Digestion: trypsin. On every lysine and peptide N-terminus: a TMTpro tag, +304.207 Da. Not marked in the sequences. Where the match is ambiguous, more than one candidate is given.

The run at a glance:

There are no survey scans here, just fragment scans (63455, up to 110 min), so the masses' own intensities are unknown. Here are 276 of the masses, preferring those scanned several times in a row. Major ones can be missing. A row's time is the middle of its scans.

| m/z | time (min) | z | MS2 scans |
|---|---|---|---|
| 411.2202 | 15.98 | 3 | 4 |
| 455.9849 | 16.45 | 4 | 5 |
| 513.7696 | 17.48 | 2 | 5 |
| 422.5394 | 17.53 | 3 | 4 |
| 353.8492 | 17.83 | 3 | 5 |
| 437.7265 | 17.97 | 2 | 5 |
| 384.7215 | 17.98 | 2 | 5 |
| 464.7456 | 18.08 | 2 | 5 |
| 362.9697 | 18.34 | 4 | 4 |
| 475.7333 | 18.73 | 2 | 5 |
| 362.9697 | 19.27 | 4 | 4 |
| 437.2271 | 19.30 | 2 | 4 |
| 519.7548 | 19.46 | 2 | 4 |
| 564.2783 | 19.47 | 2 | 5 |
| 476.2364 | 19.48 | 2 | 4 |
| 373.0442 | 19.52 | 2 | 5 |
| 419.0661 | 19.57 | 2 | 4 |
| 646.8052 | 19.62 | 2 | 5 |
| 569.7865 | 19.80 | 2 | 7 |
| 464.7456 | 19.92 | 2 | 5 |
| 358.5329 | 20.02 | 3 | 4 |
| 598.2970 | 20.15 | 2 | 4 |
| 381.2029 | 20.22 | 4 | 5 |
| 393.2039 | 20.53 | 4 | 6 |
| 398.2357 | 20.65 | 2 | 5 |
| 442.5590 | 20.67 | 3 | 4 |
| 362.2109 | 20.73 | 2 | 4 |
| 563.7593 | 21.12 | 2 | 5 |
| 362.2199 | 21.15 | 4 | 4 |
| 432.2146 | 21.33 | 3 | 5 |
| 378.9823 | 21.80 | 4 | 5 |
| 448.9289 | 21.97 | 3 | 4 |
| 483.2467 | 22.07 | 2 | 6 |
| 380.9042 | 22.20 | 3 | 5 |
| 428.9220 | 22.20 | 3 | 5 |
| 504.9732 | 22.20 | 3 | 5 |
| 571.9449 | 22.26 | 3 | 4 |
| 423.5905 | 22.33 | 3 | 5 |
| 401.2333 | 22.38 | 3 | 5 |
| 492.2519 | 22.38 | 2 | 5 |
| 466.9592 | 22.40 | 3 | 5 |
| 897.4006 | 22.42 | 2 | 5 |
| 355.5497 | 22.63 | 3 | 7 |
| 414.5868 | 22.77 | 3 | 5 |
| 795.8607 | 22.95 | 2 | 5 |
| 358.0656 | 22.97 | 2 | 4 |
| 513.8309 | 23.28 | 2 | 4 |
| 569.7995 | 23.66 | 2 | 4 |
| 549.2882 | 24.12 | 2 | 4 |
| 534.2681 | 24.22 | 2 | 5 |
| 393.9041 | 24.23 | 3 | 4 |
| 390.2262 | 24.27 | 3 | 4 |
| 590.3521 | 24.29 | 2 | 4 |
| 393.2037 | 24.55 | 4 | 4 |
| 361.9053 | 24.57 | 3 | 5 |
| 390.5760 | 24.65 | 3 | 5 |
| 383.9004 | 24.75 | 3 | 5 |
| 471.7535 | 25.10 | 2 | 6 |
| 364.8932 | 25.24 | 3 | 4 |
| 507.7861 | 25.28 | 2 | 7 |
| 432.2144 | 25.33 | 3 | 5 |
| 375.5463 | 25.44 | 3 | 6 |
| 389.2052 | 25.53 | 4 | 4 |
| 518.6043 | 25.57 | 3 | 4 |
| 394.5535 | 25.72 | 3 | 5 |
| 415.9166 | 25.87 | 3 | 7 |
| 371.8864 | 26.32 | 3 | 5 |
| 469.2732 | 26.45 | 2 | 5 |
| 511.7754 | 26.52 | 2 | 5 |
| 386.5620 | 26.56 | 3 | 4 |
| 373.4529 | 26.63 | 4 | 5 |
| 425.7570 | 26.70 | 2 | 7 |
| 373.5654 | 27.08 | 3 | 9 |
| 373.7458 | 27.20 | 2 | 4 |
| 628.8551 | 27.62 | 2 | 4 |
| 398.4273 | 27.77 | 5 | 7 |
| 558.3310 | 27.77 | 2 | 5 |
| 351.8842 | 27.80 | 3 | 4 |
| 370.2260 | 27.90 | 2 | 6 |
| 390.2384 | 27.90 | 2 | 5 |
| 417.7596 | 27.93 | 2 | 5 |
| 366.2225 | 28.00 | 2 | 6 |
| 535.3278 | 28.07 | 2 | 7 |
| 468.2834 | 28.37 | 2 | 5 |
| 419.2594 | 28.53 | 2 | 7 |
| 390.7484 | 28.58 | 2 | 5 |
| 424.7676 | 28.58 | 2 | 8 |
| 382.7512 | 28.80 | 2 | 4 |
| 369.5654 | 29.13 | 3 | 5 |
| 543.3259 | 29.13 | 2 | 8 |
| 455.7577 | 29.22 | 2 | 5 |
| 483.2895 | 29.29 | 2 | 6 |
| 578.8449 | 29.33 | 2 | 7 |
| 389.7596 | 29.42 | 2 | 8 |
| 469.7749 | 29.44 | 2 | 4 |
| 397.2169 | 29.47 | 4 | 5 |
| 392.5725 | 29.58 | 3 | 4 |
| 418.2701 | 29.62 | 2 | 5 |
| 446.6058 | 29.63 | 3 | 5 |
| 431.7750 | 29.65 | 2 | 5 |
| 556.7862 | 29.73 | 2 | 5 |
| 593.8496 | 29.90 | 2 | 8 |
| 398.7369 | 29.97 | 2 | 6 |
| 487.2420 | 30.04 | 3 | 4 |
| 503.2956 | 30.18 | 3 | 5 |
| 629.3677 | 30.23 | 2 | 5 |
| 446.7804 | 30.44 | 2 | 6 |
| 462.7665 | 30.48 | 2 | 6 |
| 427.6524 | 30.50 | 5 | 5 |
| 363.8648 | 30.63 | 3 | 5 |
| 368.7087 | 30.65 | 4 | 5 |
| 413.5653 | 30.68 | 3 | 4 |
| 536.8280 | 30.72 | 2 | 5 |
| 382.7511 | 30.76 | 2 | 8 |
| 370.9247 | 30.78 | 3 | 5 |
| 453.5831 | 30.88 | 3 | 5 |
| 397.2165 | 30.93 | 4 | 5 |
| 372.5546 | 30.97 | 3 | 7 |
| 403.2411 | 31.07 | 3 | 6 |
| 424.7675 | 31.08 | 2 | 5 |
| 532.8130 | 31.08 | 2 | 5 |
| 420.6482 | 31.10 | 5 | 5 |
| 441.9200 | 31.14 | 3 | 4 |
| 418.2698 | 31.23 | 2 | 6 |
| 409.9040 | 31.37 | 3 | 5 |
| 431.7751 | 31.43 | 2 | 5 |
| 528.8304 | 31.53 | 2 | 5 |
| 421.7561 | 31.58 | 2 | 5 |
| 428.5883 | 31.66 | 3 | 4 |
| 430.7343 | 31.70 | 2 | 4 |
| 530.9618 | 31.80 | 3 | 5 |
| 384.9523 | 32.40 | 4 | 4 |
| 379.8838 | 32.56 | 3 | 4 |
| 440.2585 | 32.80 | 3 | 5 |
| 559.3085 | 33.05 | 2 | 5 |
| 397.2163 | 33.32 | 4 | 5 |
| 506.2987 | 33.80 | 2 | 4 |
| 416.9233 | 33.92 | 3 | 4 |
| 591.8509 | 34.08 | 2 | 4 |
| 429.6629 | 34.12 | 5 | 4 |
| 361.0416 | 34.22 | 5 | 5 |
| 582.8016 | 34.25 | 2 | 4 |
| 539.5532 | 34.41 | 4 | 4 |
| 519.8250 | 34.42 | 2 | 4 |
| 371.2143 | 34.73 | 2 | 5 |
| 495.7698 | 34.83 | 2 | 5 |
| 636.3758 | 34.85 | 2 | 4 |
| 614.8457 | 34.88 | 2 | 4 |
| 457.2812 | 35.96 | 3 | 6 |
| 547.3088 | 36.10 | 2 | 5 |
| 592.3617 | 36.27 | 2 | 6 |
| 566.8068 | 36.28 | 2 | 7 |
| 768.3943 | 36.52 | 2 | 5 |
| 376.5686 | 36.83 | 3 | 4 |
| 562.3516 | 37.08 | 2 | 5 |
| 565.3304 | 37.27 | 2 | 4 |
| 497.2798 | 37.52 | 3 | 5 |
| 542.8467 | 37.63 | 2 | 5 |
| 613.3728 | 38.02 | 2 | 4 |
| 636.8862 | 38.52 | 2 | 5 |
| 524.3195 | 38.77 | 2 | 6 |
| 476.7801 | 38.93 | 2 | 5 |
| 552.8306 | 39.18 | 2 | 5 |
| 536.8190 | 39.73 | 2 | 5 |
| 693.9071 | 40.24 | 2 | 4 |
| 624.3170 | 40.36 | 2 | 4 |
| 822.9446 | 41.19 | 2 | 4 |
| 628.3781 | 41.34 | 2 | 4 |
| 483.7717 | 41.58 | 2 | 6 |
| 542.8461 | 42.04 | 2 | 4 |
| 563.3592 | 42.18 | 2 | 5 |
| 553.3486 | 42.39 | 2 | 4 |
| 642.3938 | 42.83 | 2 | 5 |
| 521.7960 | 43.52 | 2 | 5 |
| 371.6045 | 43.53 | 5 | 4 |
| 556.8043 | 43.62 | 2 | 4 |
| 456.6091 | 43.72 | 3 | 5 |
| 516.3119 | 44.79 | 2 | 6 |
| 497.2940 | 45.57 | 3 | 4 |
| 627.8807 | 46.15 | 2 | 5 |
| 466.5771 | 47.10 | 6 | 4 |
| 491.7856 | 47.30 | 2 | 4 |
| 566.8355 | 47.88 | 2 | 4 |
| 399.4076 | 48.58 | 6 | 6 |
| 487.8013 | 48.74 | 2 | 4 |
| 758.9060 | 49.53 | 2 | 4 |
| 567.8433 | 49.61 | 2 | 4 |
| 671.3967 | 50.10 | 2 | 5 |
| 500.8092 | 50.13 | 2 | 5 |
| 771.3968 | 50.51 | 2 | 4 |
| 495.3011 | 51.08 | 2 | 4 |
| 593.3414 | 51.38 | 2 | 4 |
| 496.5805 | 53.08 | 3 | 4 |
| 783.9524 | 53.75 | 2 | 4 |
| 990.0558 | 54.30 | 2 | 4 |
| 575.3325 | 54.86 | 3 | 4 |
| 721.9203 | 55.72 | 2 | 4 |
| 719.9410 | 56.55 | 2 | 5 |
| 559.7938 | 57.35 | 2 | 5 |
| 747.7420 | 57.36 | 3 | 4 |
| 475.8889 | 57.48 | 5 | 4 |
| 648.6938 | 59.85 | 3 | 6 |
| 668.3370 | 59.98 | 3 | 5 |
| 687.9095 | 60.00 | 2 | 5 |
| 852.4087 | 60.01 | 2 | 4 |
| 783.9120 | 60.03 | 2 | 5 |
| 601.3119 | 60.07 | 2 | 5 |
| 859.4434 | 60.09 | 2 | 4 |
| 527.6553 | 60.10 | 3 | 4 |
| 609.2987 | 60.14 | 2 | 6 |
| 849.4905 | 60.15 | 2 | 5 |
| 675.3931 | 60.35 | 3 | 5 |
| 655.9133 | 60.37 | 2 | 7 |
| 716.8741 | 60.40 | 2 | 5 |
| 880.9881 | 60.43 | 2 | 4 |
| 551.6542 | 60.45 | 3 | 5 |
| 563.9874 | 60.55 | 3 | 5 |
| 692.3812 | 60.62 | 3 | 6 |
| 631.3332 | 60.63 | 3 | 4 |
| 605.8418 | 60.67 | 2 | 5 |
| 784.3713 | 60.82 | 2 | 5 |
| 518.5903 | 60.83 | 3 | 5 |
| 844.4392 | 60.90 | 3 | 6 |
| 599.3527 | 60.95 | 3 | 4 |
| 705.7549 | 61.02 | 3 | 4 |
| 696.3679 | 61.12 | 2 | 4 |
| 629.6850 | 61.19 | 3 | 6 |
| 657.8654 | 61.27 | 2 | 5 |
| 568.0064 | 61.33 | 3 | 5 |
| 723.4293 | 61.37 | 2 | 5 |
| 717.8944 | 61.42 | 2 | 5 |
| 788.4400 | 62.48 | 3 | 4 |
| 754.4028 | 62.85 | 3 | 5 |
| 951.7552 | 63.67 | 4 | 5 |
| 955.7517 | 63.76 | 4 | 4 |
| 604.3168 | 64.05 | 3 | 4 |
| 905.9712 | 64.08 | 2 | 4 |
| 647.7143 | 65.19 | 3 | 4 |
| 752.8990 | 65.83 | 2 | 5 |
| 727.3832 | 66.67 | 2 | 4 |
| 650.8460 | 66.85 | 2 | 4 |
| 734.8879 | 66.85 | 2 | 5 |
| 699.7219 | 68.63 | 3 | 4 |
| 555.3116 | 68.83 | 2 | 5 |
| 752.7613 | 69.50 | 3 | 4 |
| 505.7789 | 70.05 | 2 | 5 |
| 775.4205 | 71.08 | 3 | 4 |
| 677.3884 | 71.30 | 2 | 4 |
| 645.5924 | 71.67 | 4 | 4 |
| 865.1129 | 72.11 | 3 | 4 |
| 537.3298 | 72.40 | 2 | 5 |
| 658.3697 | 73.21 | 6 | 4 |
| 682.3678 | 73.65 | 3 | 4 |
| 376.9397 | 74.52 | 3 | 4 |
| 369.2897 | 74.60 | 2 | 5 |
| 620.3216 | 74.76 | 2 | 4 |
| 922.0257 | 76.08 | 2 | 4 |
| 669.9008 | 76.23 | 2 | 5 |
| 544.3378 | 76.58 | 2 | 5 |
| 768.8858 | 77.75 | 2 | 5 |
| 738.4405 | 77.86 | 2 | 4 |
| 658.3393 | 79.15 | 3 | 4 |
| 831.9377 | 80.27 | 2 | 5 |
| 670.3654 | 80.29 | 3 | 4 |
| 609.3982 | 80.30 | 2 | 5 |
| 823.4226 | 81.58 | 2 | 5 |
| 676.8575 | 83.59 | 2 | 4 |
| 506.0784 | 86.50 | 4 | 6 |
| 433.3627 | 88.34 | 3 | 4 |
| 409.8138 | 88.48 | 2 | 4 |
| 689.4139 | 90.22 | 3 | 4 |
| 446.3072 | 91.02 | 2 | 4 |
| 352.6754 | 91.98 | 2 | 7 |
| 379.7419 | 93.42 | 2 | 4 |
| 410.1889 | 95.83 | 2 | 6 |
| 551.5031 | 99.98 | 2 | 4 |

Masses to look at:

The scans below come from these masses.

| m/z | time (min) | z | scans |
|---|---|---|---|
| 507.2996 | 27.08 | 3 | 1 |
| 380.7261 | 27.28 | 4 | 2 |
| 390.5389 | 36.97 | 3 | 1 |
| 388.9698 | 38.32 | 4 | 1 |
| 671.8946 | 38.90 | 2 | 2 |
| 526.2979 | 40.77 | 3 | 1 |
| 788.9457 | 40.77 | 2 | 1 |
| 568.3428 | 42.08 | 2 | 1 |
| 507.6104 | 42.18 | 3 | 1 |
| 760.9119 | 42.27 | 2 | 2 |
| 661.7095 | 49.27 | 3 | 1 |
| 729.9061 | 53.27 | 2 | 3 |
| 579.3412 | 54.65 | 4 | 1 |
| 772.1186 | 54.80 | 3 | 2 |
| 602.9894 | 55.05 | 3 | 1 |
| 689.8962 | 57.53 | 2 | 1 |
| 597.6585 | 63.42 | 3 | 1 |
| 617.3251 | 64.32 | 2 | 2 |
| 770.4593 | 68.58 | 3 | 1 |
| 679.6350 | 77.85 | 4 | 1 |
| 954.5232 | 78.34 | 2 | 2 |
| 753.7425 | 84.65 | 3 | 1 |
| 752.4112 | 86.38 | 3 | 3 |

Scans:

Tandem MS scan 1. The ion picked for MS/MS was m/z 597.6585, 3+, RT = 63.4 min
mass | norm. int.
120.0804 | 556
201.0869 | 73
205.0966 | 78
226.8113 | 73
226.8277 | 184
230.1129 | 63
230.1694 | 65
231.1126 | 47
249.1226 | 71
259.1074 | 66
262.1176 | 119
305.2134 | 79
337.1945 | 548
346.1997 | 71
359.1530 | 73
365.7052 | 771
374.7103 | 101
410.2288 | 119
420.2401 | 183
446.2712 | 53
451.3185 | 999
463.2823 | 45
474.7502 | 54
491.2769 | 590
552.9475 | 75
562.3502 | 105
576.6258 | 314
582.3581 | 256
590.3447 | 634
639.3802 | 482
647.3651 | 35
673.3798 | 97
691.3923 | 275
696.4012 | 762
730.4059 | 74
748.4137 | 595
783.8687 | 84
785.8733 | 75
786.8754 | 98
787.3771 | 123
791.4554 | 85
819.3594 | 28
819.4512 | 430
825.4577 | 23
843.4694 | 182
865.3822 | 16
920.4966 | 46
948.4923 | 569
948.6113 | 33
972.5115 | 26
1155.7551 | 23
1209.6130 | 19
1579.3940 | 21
Leading candidate: DAVTGAEFGGMK (confidence 99%)
Explained peaks: 120.0804 -> imm. F; 201.0869 -> int. AE; 205.0966 -> int. FG; 230.1129 -> int. TGA; 262.1176 -> int. FGG; 305.2134 -> cleaved tag; 359.1530 -> int. TGAE; 420.2401 -> b1; 451.3185 -> y1; 463.2823 -> a2; 491.2769 -> b2; 562.3502 -> a3; 582.3581 -> y2; 590.3447 -> b3; 639.3802 -> y3; 673.3798 -> b4-H2O; 691.3923 -> b4; 696.4012 -> y4; 730.4059 -> b5-H2O; 748.4137 -> b5; 791.4554 -> a6; 819.4512 -> b6; 843.4694 -> y5; 920.4966 -> a7; 948.4923 -> b7; 972.5115 -> y6; 1209.6130 -> b10

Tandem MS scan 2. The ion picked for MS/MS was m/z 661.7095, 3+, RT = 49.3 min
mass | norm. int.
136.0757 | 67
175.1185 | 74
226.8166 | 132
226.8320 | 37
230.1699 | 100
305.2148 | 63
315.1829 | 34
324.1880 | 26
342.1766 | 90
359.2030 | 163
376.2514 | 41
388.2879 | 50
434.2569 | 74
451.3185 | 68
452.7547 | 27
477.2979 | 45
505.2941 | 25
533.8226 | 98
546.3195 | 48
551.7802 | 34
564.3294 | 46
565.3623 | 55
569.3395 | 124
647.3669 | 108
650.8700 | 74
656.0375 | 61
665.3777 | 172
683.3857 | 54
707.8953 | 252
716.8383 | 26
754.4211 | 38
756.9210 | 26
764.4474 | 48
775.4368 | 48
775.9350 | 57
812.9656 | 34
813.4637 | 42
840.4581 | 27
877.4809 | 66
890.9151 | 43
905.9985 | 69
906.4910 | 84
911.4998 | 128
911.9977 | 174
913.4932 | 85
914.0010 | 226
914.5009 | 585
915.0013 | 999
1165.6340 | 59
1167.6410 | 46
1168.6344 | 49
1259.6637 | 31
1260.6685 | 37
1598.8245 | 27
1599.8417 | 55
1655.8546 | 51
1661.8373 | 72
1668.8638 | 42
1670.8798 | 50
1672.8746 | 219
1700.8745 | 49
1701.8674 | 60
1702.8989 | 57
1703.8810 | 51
Leading candidate: EAEKYANPIPSR (confidence 99%)
Explained peaks: 136.0757 -> imm. Y; 175.1185 -> y1; 305.2148 -> cleaved tag; 342.1766 -> y3-NH3; 359.2030 -> y3; 434.2569 -> b1; 477.2979 -> a2; 505.2941 -> b2; 533.8226 -> b4^2; 569.3395 -> y5; 650.8700 -> b6^2; 656.0375 -> precursor-NH3^3; 665.3777 -> y6-H2O; 683.3857 -> y6; 707.8953 -> b7^2; 754.4211 -> y7; 775.4368 -> y11^2; 775.9350 -> y11^2 isotope; 812.9656 -> b9^2; 813.4637 -> b9^2 isotope

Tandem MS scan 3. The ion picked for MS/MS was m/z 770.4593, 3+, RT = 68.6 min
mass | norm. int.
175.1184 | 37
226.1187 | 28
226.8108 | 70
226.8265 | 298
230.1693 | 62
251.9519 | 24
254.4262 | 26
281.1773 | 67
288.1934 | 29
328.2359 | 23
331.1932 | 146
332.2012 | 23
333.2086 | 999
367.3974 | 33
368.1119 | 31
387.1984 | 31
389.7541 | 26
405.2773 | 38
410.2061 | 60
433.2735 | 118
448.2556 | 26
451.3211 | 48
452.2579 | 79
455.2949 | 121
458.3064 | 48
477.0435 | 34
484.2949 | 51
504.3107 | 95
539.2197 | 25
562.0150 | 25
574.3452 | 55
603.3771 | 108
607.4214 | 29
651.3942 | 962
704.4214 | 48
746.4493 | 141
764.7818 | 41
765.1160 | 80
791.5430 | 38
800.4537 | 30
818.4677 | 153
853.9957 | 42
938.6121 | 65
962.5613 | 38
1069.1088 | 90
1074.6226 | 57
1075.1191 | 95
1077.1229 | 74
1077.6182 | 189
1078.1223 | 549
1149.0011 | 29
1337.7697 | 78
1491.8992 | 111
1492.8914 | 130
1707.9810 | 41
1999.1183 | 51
Leading candidate: QAVTNPQNTLFAIKR (confidence 99%)
Explained peaks: 175.1184 -> y1; 405.2773 -> a1; 433.2735 -> b1; 504.3107 -> b2; 603.3771 -> b3; 607.4214 -> y2; 704.4214 -> b4; 746.4493 -> y10^2; 764.7818 -> precursor-NH3^3; 765.1160 -> precursor-NH3^3 isotope; 791.5430 -> y4; 800.4537 -> b5-H2O; 818.4677 -> b5; 853.9957 -> y12^2; 938.6121 -> y5; 1491.8992 -> y10; 1492.8914 -> y10 isotope

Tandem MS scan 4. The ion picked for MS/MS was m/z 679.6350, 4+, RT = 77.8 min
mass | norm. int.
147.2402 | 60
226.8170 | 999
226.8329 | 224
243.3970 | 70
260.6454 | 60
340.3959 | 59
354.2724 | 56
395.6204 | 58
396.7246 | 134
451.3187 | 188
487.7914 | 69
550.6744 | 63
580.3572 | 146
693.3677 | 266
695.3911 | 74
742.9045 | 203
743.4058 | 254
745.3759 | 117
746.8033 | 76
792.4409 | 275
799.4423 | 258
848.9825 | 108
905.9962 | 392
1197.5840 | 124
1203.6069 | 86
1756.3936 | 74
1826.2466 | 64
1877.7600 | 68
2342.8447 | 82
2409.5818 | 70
Leading candidate: GEDGQILRPDVIVNLPDEK (confidence 99%)
Explained peaks: 396.7246 -> y4^2; 451.3187 -> y1; 580.3572 -> y2; 693.3677 -> b10^2; 695.3911 -> y3; 742.9045 -> b11^2; 743.4058 -> b11^2 isotope; 792.4409 -> y4; 799.4423 -> b12^2; 848.9825 -> b13^2; 905.9962 -> b14^2

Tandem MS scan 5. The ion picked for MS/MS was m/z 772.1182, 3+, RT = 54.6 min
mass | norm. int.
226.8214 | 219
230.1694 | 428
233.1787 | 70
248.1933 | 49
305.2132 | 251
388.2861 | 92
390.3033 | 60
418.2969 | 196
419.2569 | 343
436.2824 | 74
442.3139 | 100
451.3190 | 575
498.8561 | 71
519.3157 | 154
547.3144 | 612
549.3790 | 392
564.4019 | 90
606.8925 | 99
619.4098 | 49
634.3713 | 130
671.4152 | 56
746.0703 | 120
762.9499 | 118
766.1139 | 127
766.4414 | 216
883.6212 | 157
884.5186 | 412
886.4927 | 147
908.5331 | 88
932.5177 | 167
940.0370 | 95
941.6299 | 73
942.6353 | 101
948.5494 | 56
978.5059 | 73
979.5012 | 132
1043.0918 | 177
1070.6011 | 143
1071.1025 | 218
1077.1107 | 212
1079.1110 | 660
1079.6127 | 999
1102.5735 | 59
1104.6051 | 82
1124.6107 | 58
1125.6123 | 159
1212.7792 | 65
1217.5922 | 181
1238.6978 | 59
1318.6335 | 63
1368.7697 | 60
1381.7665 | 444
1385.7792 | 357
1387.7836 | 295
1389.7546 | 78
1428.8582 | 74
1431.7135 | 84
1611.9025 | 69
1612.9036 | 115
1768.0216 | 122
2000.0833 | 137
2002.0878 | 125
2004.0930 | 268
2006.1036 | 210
Leading candidate: NQPELSEDTIKK (confidence 99%)
Explained peaks: 305.2132 -> cleaved tag; 419.2569 -> b1; 442.3139 -> y2^2; 451.3190 -> y1; 498.8561 -> y3^2; 519.3157 -> a2; 547.3144 -> b2; 549.3790 -> y4^2; 606.8925 -> y5^2; 671.4152 -> y6^2; 766.1139 -> precursor-H2O^3; 766.4414 -> precursor-NH3^3; 883.6212 -> y2; 884.5186 -> y10^2; 886.4927 -> b5; 932.5177 -> b11^2; 940.0370 -> y11-NH3^2; 948.5494 -> y11^2; 1102.5735 -> b7; 1212.7792 -> y5; 1217.5922 -> b8; 1318.6335 -> b9; 1428.8582 -> y7; 1431.7135 -> b10; 1768.0216 -> y10
Likely also present: ITDTNEIK (2+), giving 564.4019 -> y2; 634.3713 -> b3; 908.5331 -> y5; 978.5059 -> b6; 1124.6107 -> y7

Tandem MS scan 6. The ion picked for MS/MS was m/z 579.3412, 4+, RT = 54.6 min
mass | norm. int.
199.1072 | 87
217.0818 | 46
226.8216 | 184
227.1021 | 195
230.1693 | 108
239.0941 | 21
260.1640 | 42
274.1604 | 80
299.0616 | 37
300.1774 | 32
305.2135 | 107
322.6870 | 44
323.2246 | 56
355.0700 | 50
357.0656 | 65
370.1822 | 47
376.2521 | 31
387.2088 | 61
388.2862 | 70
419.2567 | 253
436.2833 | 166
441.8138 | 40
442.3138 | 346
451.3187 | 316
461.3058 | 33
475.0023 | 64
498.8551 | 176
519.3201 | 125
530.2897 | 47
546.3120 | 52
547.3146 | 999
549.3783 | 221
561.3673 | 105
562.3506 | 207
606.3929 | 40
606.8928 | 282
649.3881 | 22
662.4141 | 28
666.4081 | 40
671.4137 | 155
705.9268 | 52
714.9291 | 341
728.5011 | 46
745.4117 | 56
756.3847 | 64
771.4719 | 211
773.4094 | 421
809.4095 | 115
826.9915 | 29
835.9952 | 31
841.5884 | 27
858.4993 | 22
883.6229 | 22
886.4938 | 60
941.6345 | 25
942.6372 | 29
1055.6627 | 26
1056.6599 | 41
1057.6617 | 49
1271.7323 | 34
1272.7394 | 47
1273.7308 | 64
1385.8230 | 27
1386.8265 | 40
The same neutral mass as scan 5, at another charge and at about the same time. Shared peaks include that scan's b5, y1, y2, y2^2, y3^2, y4^2, y5^2 and y6^2.
Leading candidate: NQPELSEDTIKK (confidence 99%)
Explained peaks: 199.1072 -> int. PE-CO; 217.0818 -> int. SE; 227.1021 -> int. PE; 305.2135 -> cleaved tag; 419.2567 -> b1; 442.3138 -> y2^2; 451.3187 -> y1; 498.8551 -> y3^2; 519.3201 -> a2; 530.2897 -> b2-NH3; 547.3146 -> b2; 549.3783 -> y4^2; 606.8928 -> y5^2; 662.4141 -> y6-H2O^2; 671.4137 -> y6^2; 705.9268 -> y7-H2O^2; 714.9291 -> y7^2; 745.4117 -> a4; 756.3847 -> b4-NH3; 771.4719 -> y8^2; 773.4094 -> b4; 826.9915 -> y9-H2O^2; 835.9952 -> y9^2; 858.4993 -> a5; 883.6229 -> y2; 886.4938 -> b5

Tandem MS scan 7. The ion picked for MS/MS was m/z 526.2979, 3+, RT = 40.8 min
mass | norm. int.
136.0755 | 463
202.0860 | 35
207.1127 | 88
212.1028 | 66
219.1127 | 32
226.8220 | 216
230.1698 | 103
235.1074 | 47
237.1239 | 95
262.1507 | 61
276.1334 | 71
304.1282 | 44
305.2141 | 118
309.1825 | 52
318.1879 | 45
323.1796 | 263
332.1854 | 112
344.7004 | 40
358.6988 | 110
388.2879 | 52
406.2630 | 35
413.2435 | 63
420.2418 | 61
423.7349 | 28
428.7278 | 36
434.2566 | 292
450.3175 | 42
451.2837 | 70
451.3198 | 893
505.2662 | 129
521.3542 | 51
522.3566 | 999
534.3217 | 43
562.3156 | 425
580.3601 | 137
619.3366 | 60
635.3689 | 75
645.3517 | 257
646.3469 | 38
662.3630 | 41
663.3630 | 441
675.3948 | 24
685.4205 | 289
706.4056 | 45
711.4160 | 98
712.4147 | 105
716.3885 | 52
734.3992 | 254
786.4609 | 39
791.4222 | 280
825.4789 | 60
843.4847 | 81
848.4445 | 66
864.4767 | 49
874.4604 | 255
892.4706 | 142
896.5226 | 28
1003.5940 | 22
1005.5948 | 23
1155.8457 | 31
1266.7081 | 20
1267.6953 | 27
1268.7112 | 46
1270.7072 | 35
Leading candidate: EQTAGTYAK (confidence 99%)
Explained peaks: 136.0755 -> imm. Y; 207.1127 -> int. YA-CO; 235.1074 -> int. YA; 305.2141 -> cleaved tag; 406.2630 -> a1; 413.2435 -> y5-H2O^2; 434.2566 -> b1; 451.3198 -> y1; 522.3566 -> y2; 534.3217 -> a2; 562.3156 -> b2; 635.3689 -> a3; 645.3517 -> b3-H2O; 663.3630 -> b3; 685.4205 -> y3; 706.4056 -> a4; 716.3885 -> b4-H2O; 734.3992 -> b4; 786.4609 -> y4; 791.4222 -> b5; 825.4789 -> y5-H2O; 843.4847 -> y5; 864.4767 -> a6; 874.4604 -> b6-H2O; 892.4706 -> b6; 896.5226 -> y6-H2O

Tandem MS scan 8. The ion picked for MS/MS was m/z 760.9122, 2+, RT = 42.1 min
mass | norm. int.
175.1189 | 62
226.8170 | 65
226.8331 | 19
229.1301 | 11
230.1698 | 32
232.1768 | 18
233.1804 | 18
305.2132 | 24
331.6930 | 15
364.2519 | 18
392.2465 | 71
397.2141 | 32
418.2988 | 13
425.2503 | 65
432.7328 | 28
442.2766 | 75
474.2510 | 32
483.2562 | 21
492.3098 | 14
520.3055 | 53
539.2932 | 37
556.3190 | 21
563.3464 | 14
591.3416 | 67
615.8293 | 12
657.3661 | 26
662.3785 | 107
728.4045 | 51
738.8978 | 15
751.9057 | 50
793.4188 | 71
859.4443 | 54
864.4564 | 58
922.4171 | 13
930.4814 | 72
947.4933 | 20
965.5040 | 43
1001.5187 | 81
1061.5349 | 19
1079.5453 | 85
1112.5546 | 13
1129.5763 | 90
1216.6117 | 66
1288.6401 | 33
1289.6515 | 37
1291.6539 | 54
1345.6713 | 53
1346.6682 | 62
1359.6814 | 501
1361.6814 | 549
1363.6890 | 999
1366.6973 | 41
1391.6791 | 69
Leading candidate: SQAAMATNPVAR (confidence 99%)
Explained peaks: 175.1189 -> y1; 229.1301 -> y2-NH3; 305.2132 -> cleaved tag; 364.2519 -> a1; 392.2465 -> b1; 425.2503 -> y4-NH3; 442.2766 -> y4; 492.3098 -> a2; 520.3055 -> b2; 539.2932 -> y5-NH3; 556.3190 -> y5; 563.3464 -> a3; 591.3416 -> b3; 657.3661 -> y6; 662.3785 -> b4; 728.4045 -> y7; 751.9057 -> precursor-H2O^2; 793.4188 -> b5; 859.4443 -> y8; 864.4564 -> b6; 930.4814 -> y9; 947.4933 -> b7-H2O; 965.5040 -> b7; 1001.5187 -> y10; 1061.5349 -> b8-H2O; 1079.5453 -> b8; 1112.5546 -> y11-NH3; 1129.5763 -> y11

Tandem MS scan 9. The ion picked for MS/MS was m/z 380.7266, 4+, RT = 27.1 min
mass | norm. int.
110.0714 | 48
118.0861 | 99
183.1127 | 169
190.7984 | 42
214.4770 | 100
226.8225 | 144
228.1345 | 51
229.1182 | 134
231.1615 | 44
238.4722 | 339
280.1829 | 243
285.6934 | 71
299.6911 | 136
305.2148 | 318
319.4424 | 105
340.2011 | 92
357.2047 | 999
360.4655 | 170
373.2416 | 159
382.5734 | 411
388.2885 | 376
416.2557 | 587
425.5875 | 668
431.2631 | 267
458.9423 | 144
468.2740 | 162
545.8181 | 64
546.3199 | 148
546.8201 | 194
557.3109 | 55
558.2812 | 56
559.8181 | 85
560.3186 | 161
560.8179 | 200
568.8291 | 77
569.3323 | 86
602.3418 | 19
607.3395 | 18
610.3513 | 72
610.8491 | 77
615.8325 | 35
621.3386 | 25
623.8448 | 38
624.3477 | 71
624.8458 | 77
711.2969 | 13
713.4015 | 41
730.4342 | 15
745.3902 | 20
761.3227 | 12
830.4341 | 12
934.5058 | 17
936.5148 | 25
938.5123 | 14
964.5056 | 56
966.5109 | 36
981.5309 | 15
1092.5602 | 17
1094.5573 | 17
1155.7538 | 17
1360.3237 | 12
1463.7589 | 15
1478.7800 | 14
Leading candidate: RHDKEQV (confidence 95%)
Explained peaks: 110.0714 -> imm. H; 118.0861 -> y1; 228.1345 -> y2-H2O; 229.1182 -> y2-NH3; 231.1615 -> b1^2; 238.4722 -> b3^3; 299.6911 -> b2^2; 305.2148 -> cleaved tag; 357.2047 -> b3^2; 382.5734 -> b4^3; 425.5875 -> b5^3; 468.2740 -> b6^3; 713.4015 -> b3

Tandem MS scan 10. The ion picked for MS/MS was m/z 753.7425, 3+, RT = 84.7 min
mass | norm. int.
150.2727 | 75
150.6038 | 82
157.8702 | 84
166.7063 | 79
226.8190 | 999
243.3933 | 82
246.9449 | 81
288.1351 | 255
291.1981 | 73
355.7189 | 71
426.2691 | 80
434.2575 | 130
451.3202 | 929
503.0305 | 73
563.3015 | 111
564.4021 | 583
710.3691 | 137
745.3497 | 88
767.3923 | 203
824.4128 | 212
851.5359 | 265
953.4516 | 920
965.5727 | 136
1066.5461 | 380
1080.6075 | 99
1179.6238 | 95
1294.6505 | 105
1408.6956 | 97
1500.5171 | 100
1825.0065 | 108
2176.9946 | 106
Leading candidate: EEFGGELIDGGPW(+3.99)LK (confidence 90%)
Explained peaks: 288.1351 -> int. PW(+3.99); 426.2691 -> y4^2; 434.2575 -> b1; 451.3202 -> y1; 563.3015 -> b2; 564.4021 -> y2; 710.3691 -> b3; 767.3923 -> b4; 824.4128 -> b5; 851.5359 -> y4; 953.4516 -> b6; 965.5727 -> y6; 1066.5461 -> b7; 1080.6075 -> y7; 1179.6238 -> b8; 1294.6505 -> b9; 1408.6956 -> b11

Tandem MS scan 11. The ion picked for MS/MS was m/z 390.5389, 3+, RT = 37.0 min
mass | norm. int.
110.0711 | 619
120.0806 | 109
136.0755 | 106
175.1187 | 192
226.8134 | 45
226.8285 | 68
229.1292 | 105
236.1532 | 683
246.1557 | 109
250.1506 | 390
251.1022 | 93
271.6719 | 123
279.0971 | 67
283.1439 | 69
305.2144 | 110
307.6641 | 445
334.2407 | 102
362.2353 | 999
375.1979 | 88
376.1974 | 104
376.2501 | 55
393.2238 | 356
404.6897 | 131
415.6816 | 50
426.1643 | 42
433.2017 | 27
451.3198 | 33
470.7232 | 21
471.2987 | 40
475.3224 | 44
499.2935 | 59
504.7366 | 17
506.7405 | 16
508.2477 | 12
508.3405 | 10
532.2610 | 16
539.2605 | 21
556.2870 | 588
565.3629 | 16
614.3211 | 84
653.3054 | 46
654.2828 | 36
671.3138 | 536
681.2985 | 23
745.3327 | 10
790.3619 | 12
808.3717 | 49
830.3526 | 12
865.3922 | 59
Leading candidate: GHDYFAR (confidence 99%)
Explained peaks: 110.0711 -> imm. H; 120.0806 -> imm. F; 136.0755 -> imm. Y; 175.1187 -> y1; 229.1292 -> y2-NH3; 246.1557 -> y2; 250.1506 -> b2^2; 251.1022 -> int. DY-CO; 279.0971 -> int. DY; 305.2144 -> cleaved tag; 307.6641 -> b3^2; 334.2407 -> a1; 362.2353 -> b1; 376.1974 -> y3-NH3; 393.2238 -> y3; 404.6897 -> y6^2; 426.1643 -> int. DYF; 471.2987 -> a2; 499.2935 -> b2; 539.2605 -> y4-NH3; 556.2870 -> y4; 614.3211 -> b3; 653.3054 -> y5-H2O; 654.2828 -> y5-NH3; 671.3138 -> y5; 790.3619 -> y6-H2O; 808.3717 -> y6

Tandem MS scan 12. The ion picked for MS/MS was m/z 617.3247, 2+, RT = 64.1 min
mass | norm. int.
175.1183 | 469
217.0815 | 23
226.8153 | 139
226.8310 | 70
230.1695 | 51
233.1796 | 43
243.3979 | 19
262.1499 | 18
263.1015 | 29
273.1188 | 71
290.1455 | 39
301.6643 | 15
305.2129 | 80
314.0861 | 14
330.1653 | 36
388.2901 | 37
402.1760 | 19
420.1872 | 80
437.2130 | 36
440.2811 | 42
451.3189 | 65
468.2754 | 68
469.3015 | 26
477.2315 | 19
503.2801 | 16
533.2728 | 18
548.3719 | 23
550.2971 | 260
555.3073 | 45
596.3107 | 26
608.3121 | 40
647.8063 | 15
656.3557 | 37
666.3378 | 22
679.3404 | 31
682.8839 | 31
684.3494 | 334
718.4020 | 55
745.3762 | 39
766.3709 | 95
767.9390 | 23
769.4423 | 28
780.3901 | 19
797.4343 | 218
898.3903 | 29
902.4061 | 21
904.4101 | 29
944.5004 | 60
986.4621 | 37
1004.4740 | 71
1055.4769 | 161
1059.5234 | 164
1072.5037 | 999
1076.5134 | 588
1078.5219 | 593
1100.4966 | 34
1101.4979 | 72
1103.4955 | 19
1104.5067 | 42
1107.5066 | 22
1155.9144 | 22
Leading candidate: YSELFDR (confidence 99%)
Explained peaks: 175.1183 -> y1; 273.1188 -> y2-NH3; 290.1455 -> y2; 305.2129 -> cleaved tag; 330.1653 -> int. SEL; 420.1872 -> y3-NH3; 437.2130 -> y3; 440.2811 -> a1; 468.2754 -> b1; 477.2315 -> int. SELF; 533.2728 -> y4-NH3; 550.2971 -> y4; 555.3073 -> b2; 608.3121 -> precursor-H2O^2; 656.3557 -> a3; 666.3378 -> b3-H2O; 679.3404 -> y5; 684.3494 -> b3; 766.3709 -> y6; 769.4423 -> a4; 797.4343 -> b4; 944.5004 -> b5; 1059.5234 -> b6

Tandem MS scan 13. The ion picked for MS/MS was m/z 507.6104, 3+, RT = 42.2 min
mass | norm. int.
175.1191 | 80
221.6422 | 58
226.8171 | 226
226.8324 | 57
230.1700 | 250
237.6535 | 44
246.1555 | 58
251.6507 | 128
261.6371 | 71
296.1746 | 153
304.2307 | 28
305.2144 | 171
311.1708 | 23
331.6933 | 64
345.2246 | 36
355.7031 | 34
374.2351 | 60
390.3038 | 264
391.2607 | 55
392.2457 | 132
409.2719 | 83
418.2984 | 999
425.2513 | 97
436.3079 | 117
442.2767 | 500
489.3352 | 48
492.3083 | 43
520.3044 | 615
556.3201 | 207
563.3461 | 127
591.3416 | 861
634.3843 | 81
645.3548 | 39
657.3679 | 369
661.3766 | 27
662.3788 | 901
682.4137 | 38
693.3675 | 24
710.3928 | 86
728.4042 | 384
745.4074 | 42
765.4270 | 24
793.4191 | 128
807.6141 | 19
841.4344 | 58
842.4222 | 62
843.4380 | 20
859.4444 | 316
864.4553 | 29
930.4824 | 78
Same neutral mass as scan 8, in a different charge state and at about the same time. The peaks in common include that scan's b6, y1, y4, y5, y6, y7, y8 and y9.
Leading candidate: SQAAMATNPVAR (confidence 99%)
Explained peaks: 175.1191 -> y1; 221.6422 -> y4^2; 246.1555 -> y2; 305.2144 -> cleaved tag; 311.1708 -> int. NPV; 345.2246 -> y3; 355.7031 -> y7-H2O^2; 392.2457 -> b1; 425.2513 -> y4-NH3; 442.2767 -> y4; 492.3083 -> a2; 520.3044 -> b2; 556.3201 -> y5; 563.3461 -> a3; 591.3416 -> b3; 634.3843 -> a4; 645.3548 -> b4-NH3; 657.3679 -> y6; 662.3788 -> b4; 710.3928 -> y7-H2O; 728.4042 -> y7; 765.4270 -> a5; 793.4191 -> b5; 841.4344 -> y8-H2O; 842.4222 -> y8-NH3; 859.4444 -> y8; 864.4553 -> b6; 930.4824 -> y9

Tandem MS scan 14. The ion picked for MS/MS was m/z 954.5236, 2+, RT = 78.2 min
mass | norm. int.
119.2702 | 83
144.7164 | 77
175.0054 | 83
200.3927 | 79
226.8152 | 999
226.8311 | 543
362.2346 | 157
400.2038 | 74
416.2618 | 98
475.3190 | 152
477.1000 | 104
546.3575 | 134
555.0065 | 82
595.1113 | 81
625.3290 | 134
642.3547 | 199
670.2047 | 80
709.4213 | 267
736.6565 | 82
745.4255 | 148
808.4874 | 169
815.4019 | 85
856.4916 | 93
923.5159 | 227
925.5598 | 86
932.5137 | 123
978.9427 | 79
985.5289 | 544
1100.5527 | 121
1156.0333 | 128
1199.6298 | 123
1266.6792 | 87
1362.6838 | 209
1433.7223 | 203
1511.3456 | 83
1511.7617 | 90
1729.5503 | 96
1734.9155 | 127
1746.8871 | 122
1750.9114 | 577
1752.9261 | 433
Leading candidate: GLAYVDELTPEQIR (confidence 99%)
Explained peaks: 362.2346 -> b1; 416.2618 -> y3; 475.3190 -> b2; 546.3575 -> b3; 625.3290 -> y5-NH3; 642.3547 -> y5; 709.4213 -> b4; 808.4874 -> b5; 856.4916 -> y7; 923.5159 -> b6; 985.5289 -> y8; 1100.5527 -> y9; 1199.6298 -> y10; 1266.6792 -> b9; 1362.6838 -> y11; 1433.7223 -> y12

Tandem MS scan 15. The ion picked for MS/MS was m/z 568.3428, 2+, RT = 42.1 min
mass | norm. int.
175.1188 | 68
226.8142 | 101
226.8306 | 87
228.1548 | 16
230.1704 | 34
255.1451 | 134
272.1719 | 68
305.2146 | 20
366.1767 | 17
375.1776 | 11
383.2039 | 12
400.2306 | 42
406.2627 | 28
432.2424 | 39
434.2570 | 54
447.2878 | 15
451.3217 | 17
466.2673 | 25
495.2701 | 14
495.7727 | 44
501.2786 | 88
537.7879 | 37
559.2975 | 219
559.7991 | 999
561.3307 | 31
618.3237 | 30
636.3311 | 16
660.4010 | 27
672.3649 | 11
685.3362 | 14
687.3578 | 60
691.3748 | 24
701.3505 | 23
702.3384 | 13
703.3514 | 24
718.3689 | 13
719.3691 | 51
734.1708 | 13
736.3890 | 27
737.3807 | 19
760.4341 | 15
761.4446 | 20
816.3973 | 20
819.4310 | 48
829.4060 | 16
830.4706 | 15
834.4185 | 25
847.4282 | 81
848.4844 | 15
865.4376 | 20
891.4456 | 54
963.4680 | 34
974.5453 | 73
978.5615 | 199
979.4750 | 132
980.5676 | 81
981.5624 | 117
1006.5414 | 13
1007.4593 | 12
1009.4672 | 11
Leading candidate: AANVTSIR (confidence 90%)
Explained peaks: 175.1188 -> y1; 305.2146 -> cleaved tag; 447.2878 -> b2; 561.3307 -> b3; 660.4010 -> b4; 672.3649 -> y6-NH3; 760.4341 -> y7; 761.4446 -> b5; 830.4706 -> b6-H2O; 848.4844 -> b6

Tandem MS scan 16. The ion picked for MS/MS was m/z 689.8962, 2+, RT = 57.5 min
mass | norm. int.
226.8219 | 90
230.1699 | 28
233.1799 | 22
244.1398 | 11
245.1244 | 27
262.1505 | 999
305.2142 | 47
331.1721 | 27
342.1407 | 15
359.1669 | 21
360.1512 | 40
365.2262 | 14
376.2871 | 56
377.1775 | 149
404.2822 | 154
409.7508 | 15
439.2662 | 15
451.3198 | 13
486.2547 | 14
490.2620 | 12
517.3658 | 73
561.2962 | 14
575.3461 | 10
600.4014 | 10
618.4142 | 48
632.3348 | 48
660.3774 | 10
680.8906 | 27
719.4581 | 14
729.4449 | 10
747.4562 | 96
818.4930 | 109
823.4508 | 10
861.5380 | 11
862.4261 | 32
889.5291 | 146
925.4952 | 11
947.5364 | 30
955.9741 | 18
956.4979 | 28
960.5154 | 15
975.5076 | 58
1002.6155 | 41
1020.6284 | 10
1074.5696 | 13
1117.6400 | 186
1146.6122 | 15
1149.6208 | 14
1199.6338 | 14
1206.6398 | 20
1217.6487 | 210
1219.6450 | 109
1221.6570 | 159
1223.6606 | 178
Leading candidate: VLTEAAIN(+0.98)SR (confidence 99%)
Explained peaks: 244.1398 -> y2-H2O; 245.1244 -> y2-NH3; 262.1505 -> y2; 305.2142 -> cleaved tag; 359.1669 -> y3-H2O; 360.1512 -> y3-NH3; 376.2871 -> a1; 377.1775 -> y3; 404.2822 -> b1; 490.2620 -> y4; 517.3658 -> b2; 561.2962 -> y5; 600.4014 -> b3-H2O; 618.4142 -> b3; 632.3348 -> y6; 680.8906 -> precursor-H2O^2; 719.4581 -> a4; 729.4449 -> b4-H2O; 747.4562 -> b4; 818.4930 -> b5; 861.5380 -> a6; 862.4261 -> y8; 889.5291 -> b6; 975.5076 -> y9; 1002.6155 -> b7; 1117.6400 -> b8

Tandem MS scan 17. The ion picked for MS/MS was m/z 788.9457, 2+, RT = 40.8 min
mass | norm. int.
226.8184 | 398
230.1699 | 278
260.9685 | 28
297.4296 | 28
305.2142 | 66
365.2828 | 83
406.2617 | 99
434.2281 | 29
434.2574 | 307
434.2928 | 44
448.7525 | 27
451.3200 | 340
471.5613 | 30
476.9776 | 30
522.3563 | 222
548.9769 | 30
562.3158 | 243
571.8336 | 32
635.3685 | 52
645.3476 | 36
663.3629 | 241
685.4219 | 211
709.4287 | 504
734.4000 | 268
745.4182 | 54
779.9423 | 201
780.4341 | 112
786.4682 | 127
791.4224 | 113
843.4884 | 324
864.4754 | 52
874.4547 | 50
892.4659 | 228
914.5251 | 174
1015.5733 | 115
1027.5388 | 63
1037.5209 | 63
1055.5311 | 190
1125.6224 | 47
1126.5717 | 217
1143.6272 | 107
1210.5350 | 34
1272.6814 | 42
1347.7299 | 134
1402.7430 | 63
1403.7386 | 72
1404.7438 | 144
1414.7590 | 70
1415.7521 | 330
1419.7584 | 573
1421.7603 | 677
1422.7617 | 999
Same neutral mass as scan 7, in a different charge state and at about the same time. Recurring here: that scan's b4, b5, b6, y1, y2, y3, y4 and y5.
Leading candidate: EQTAGTYAK (confidence 99%)
Explained peaks: 305.2142 -> cleaved tag; 406.2617 -> a1; 434.2574 -> b1; 434.2928 -> y1-NH3; 451.3200 -> y1; 522.3563 -> y2; 562.3158 -> b2; 635.3685 -> a3; 645.3476 -> b3-H2O; 663.3629 -> b3; 685.4219 -> y3; 734.4000 -> b4; 779.9423 -> precursor-H2O^2; 780.4341 -> precursor-NH3^2; 786.4682 -> y4; 791.4224 -> b5; 843.4884 -> y5; 864.4754 -> a6; 874.4547 -> b6-H2O; 892.4659 -> b6; 914.5251 -> y6; 1015.5733 -> y7; 1027.5388 -> a7; 1037.5209 -> b7-H2O; 1055.5311 -> b7; 1125.6224 -> y8-H2O; 1126.5717 -> b8; 1143.6272 -> y8

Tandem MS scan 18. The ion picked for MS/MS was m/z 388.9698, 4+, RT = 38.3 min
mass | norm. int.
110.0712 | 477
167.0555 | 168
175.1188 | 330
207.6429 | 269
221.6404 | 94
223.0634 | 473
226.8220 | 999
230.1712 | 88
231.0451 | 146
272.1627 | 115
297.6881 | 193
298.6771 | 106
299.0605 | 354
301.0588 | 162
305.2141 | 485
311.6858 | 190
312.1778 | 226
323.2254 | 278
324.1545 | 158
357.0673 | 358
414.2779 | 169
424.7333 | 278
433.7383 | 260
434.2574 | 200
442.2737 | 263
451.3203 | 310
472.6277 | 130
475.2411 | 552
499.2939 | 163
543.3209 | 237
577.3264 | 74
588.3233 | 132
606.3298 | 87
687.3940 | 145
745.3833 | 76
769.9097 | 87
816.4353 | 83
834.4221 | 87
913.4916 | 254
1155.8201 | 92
Leading candidate: HTPPEVIYHR (confidence 99%)
Explained peaks: 110.0712 -> imm. H; 175.1188 -> y1; 221.6404 -> b1^2; 272.1627 -> b2^2; 305.2141 -> cleaved tag; 311.6858 -> b3-H2O^2; 312.1778 -> y2; 324.1545 -> int. PPE; 414.2779 -> a1; 424.7333 -> b5-H2O^2; 433.7383 -> b5^2; 442.2737 -> b1; 475.2411 -> y3; 543.3209 -> b2; 588.3233 -> y4; 687.3940 -> y5; 816.4353 -> y6; 913.4916 -> y7

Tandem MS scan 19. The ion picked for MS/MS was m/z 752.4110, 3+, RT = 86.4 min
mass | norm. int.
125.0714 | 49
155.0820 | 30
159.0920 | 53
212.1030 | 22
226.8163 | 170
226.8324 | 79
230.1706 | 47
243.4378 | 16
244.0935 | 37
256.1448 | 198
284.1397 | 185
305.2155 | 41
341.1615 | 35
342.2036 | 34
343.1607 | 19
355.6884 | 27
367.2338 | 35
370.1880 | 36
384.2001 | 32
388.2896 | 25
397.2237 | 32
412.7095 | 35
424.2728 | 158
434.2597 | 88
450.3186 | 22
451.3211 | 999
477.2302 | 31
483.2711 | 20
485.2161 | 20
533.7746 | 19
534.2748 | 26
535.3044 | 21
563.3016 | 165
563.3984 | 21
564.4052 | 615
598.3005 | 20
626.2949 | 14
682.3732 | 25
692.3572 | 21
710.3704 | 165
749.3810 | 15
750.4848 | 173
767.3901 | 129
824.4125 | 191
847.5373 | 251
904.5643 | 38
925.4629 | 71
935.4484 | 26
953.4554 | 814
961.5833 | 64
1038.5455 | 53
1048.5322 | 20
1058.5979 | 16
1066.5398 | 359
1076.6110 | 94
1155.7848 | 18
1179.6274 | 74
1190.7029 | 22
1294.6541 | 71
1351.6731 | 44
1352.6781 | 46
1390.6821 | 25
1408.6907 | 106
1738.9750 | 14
Compared with scan 10, the neutral mass is about 3.99 Da lighter. Recurring here: scan 10's b5, b6, b7, b8, b9, b11, y1 and y2. Moved by the same mass, divided by the ion's charge: that scan's y4 to 847.5373, y4^2 to 424.2728, y6 to 961.5833, y7 to 1076.6110.
Leading candidate: EEFGGELIDGGPWLK (confidence 99%)
Explained peaks: 155.0820 -> int. GP; 159.0920 -> imm. W; 212.1030 -> int. GGP; 244.0935 -> int. GGE; 256.1448 -> int. PW-CO; 284.1397 -> int. PW; 305.2155 -> cleaved tag; 341.1615 -> int. GPW; 342.2036 -> int. LID; 343.1607 -> int. IDGG; 367.2338 -> y3-NH3^2; 397.2237 -> int. PWL; 424.2728 -> y4^2; 434.2597 -> b1; 451.3211 -> y1; 535.3044 -> a2; 563.3016 -> b2; 564.4052 -> y2; 682.3732 -> a3; 692.3572 -> b3-H2O; 710.3704 -> b3; 749.3810 -> b4-H2O; 750.4848 -> y3; 767.3901 -> b4; 824.4125 -> b5; 847.5373 -> y4; 904.5643 -> y5; 925.4629 -> a6; 935.4484 -> b6-H2O; 953.4554 -> b6; 961.5833 -> y6; 1038.5455 -> a7; 1048.5322 -> b7-H2O; 1058.5979 -> y7-H2O; 1066.5398 -> b7; 1076.6110 -> y7; 1179.6274 -> b8; 1294.6541 -> b9; 1351.6731 -> b10; 1352.6781 -> b10 isotope; 1390.6821 -> b11-H2O; 1408.6907 -> b11

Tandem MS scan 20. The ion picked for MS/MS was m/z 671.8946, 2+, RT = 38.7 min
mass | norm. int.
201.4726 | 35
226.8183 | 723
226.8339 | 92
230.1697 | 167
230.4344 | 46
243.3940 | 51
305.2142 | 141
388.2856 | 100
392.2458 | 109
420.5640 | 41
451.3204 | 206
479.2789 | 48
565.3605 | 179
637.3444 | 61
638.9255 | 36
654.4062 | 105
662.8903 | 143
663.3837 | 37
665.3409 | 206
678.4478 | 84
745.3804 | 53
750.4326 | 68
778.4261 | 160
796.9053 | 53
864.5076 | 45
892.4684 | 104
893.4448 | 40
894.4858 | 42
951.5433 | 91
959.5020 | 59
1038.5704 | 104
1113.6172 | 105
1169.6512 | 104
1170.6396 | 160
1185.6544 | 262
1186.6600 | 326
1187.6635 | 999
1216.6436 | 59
Leading candidate: SSGEINK (confidence 98%)
Explained peaks: 305.2142 -> cleaved tag; 392.2458 -> b1; 451.3204 -> y1; 479.2789 -> b2; 565.3605 -> y2; 637.3444 -> a4; 662.8903 -> precursor-H2O^2; 663.3837 -> precursor-NH3^2; 665.3409 -> b4; 678.4478 -> y3; 750.4326 -> a5; 778.4261 -> b5; 864.5076 -> y5; 892.4684 -> b6; 951.5433 -> y6

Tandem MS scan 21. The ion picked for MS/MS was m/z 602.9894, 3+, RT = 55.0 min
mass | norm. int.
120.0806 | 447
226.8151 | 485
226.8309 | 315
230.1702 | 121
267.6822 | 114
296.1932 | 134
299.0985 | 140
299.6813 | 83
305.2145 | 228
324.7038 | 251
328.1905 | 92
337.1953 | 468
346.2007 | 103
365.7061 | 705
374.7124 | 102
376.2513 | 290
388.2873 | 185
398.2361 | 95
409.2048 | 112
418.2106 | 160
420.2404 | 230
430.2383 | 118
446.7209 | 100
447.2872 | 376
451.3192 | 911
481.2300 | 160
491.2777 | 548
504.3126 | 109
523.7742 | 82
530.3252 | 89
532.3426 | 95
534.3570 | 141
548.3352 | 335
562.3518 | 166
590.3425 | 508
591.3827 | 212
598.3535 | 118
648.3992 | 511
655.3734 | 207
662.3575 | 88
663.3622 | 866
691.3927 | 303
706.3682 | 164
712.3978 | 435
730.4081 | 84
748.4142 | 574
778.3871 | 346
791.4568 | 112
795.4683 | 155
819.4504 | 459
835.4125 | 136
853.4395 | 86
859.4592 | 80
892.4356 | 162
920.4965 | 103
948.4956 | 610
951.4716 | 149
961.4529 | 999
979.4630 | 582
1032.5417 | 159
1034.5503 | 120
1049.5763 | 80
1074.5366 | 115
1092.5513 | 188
Relative to scan 1, the neutral mass is about 15.99 Da heavier. Shared peaks include scan 1's b1, b2, b3, b4, b5, b6, b7 and y1. Moved by the same mass: that scan's y2 to 598.3535, y3 to 655.3734, y4 to 712.3978, y5 to 859.4592.
Leading candidate: DAVTGAEFGGM(+15.99)K (confidence 99%)
Explained peaks: 120.0806 -> imm. F; 267.6822 -> y2-CH4SO^2; 296.1932 -> y3-CH4SO^2; 299.6813 -> y2^2; 305.2145 -> cleaved tag; 328.1905 -> y3^2; 398.2361 -> y5-CH4SO^2; 420.2404 -> b1; 430.2383 -> y5^2; 451.3192 -> y1; 491.2777 -> b2; 534.3570 -> y2-CH4SO; 562.3518 -> a3; 590.3425 -> b3; 598.3535 -> y2; 648.3992 -> y4-CH4SO; 655.3734 -> y3; 691.3927 -> b4; 712.3978 -> y4; 730.4081 -> b5-H2O; 748.4142 -> b5; 791.4568 -> a6; 795.4683 -> y5-CH4SO; 819.4504 -> b6; 859.4592 -> y5; 920.4965 -> a7; 948.4956 -> b7

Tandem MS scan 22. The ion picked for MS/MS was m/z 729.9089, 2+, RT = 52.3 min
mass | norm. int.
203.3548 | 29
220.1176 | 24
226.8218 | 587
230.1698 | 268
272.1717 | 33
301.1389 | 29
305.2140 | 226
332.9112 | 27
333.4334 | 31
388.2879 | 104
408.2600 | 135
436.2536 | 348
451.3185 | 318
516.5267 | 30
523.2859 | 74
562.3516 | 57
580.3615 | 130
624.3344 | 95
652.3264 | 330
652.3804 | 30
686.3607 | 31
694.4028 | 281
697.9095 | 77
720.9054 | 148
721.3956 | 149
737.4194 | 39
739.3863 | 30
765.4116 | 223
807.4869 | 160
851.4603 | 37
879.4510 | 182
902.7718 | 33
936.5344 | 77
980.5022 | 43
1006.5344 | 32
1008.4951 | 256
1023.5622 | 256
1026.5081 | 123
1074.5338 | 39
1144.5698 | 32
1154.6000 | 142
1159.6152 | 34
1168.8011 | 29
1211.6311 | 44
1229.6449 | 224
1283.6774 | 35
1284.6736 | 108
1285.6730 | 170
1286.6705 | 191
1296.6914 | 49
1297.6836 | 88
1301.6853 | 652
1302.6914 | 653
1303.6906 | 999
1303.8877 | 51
Leading candidate: MSELNEK (confidence 99%)
Explained peaks: 305.2140 -> cleaved tag; 408.2600 -> a1; 436.2536 -> b1; 451.3185 -> y1; 523.2859 -> b2; 562.3516 -> y2-H2O; 580.3615 -> y2; 624.3344 -> a3; 652.3264 -> b3; 694.4028 -> y3; 720.9054 -> precursor-H2O^2; 721.3956 -> precursor-NH3^2; 737.4194 -> a4; 765.4116 -> b4; 807.4869 -> y4; 851.4603 -> a5; 879.4510 -> b5; 936.5344 -> y5; 980.5022 -> a6; 1006.5344 -> y6-NH3; 1008.4951 -> b6; 1023.5622 -> y6

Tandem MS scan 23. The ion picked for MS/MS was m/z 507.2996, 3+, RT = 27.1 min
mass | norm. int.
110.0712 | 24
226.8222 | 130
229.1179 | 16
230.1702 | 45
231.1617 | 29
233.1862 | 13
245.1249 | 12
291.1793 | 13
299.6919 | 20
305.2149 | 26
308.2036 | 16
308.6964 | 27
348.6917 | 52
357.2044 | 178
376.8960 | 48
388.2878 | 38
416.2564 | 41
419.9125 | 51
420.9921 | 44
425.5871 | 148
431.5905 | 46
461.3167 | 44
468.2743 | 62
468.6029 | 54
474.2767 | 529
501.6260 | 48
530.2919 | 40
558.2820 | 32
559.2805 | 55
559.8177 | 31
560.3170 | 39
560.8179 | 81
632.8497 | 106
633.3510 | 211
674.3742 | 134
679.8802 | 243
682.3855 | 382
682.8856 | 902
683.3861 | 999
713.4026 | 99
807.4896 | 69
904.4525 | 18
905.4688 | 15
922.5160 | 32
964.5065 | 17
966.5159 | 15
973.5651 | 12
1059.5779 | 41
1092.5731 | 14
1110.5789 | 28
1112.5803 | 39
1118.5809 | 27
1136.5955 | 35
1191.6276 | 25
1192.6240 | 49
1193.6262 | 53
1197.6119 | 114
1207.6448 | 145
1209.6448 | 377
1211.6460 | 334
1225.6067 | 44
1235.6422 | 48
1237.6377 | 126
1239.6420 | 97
The same neutral mass as scan 9, at another charge and at about the same time. Recurring here: that scan's b1^2, b2^2, b3 and b3^2.
Leading candidate: RHDKEQV (confidence 80%); something unlisted (confidence 20%)
Explained peaks: 110.0712 -> imm. H; 229.1179 -> y2-NH3; 231.1617 -> b1^2; 291.1793 -> b2-NH3^2; 299.6919 -> b2^2; 305.2149 -> cleaved tag; 348.6917 -> b3-NH3^2; 357.2044 -> b3^2; 461.3167 -> b1; 501.6260 -> precursor-NH3^3; 530.2919 -> y6^2; 713.4026 -> b3; 807.4896 -> y4; 922.5160 -> y5; 1059.5779 -> y6

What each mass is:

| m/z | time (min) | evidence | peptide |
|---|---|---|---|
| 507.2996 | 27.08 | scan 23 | RHDKEQV (uncertain) |
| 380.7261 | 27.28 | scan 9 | RHDKEQV |
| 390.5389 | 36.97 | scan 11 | GHDYFAR |
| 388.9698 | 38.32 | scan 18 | HTPPEVIYHR |
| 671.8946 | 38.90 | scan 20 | SSGEINK |
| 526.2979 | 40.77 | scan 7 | EQTAGTYAK |
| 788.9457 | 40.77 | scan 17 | EQTAGTYAK |
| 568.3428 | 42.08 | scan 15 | AANVTSIR |
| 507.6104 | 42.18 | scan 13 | SQAAMATNPVAR |
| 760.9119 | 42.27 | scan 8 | SQAAMATNPVAR |
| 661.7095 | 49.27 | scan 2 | EAEKYANPIPSR |
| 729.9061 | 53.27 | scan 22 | MSELNEK |
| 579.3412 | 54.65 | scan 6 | NQPELSEDTIKK |
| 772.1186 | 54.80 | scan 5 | NQPELSEDTIKK |
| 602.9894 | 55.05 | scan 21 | DAVTGAEFGGM(+15.99)K |
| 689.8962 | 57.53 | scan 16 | VLTEAAIN(+0.98)SR |
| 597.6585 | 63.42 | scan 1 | DAVTGAEFGGMK |
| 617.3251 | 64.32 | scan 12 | YSELFDR |
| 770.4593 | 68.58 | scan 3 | QAVTNPQNTLFAIKR |
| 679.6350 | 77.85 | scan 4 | GEDGQILRPDVIVNLPDEK |
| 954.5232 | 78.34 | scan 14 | GLAYVDELTPEQIR |
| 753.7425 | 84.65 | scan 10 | EEFGGELIDGGPW(+3.99)LK |
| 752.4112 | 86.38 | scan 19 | EEFGGELIDGGPWLK |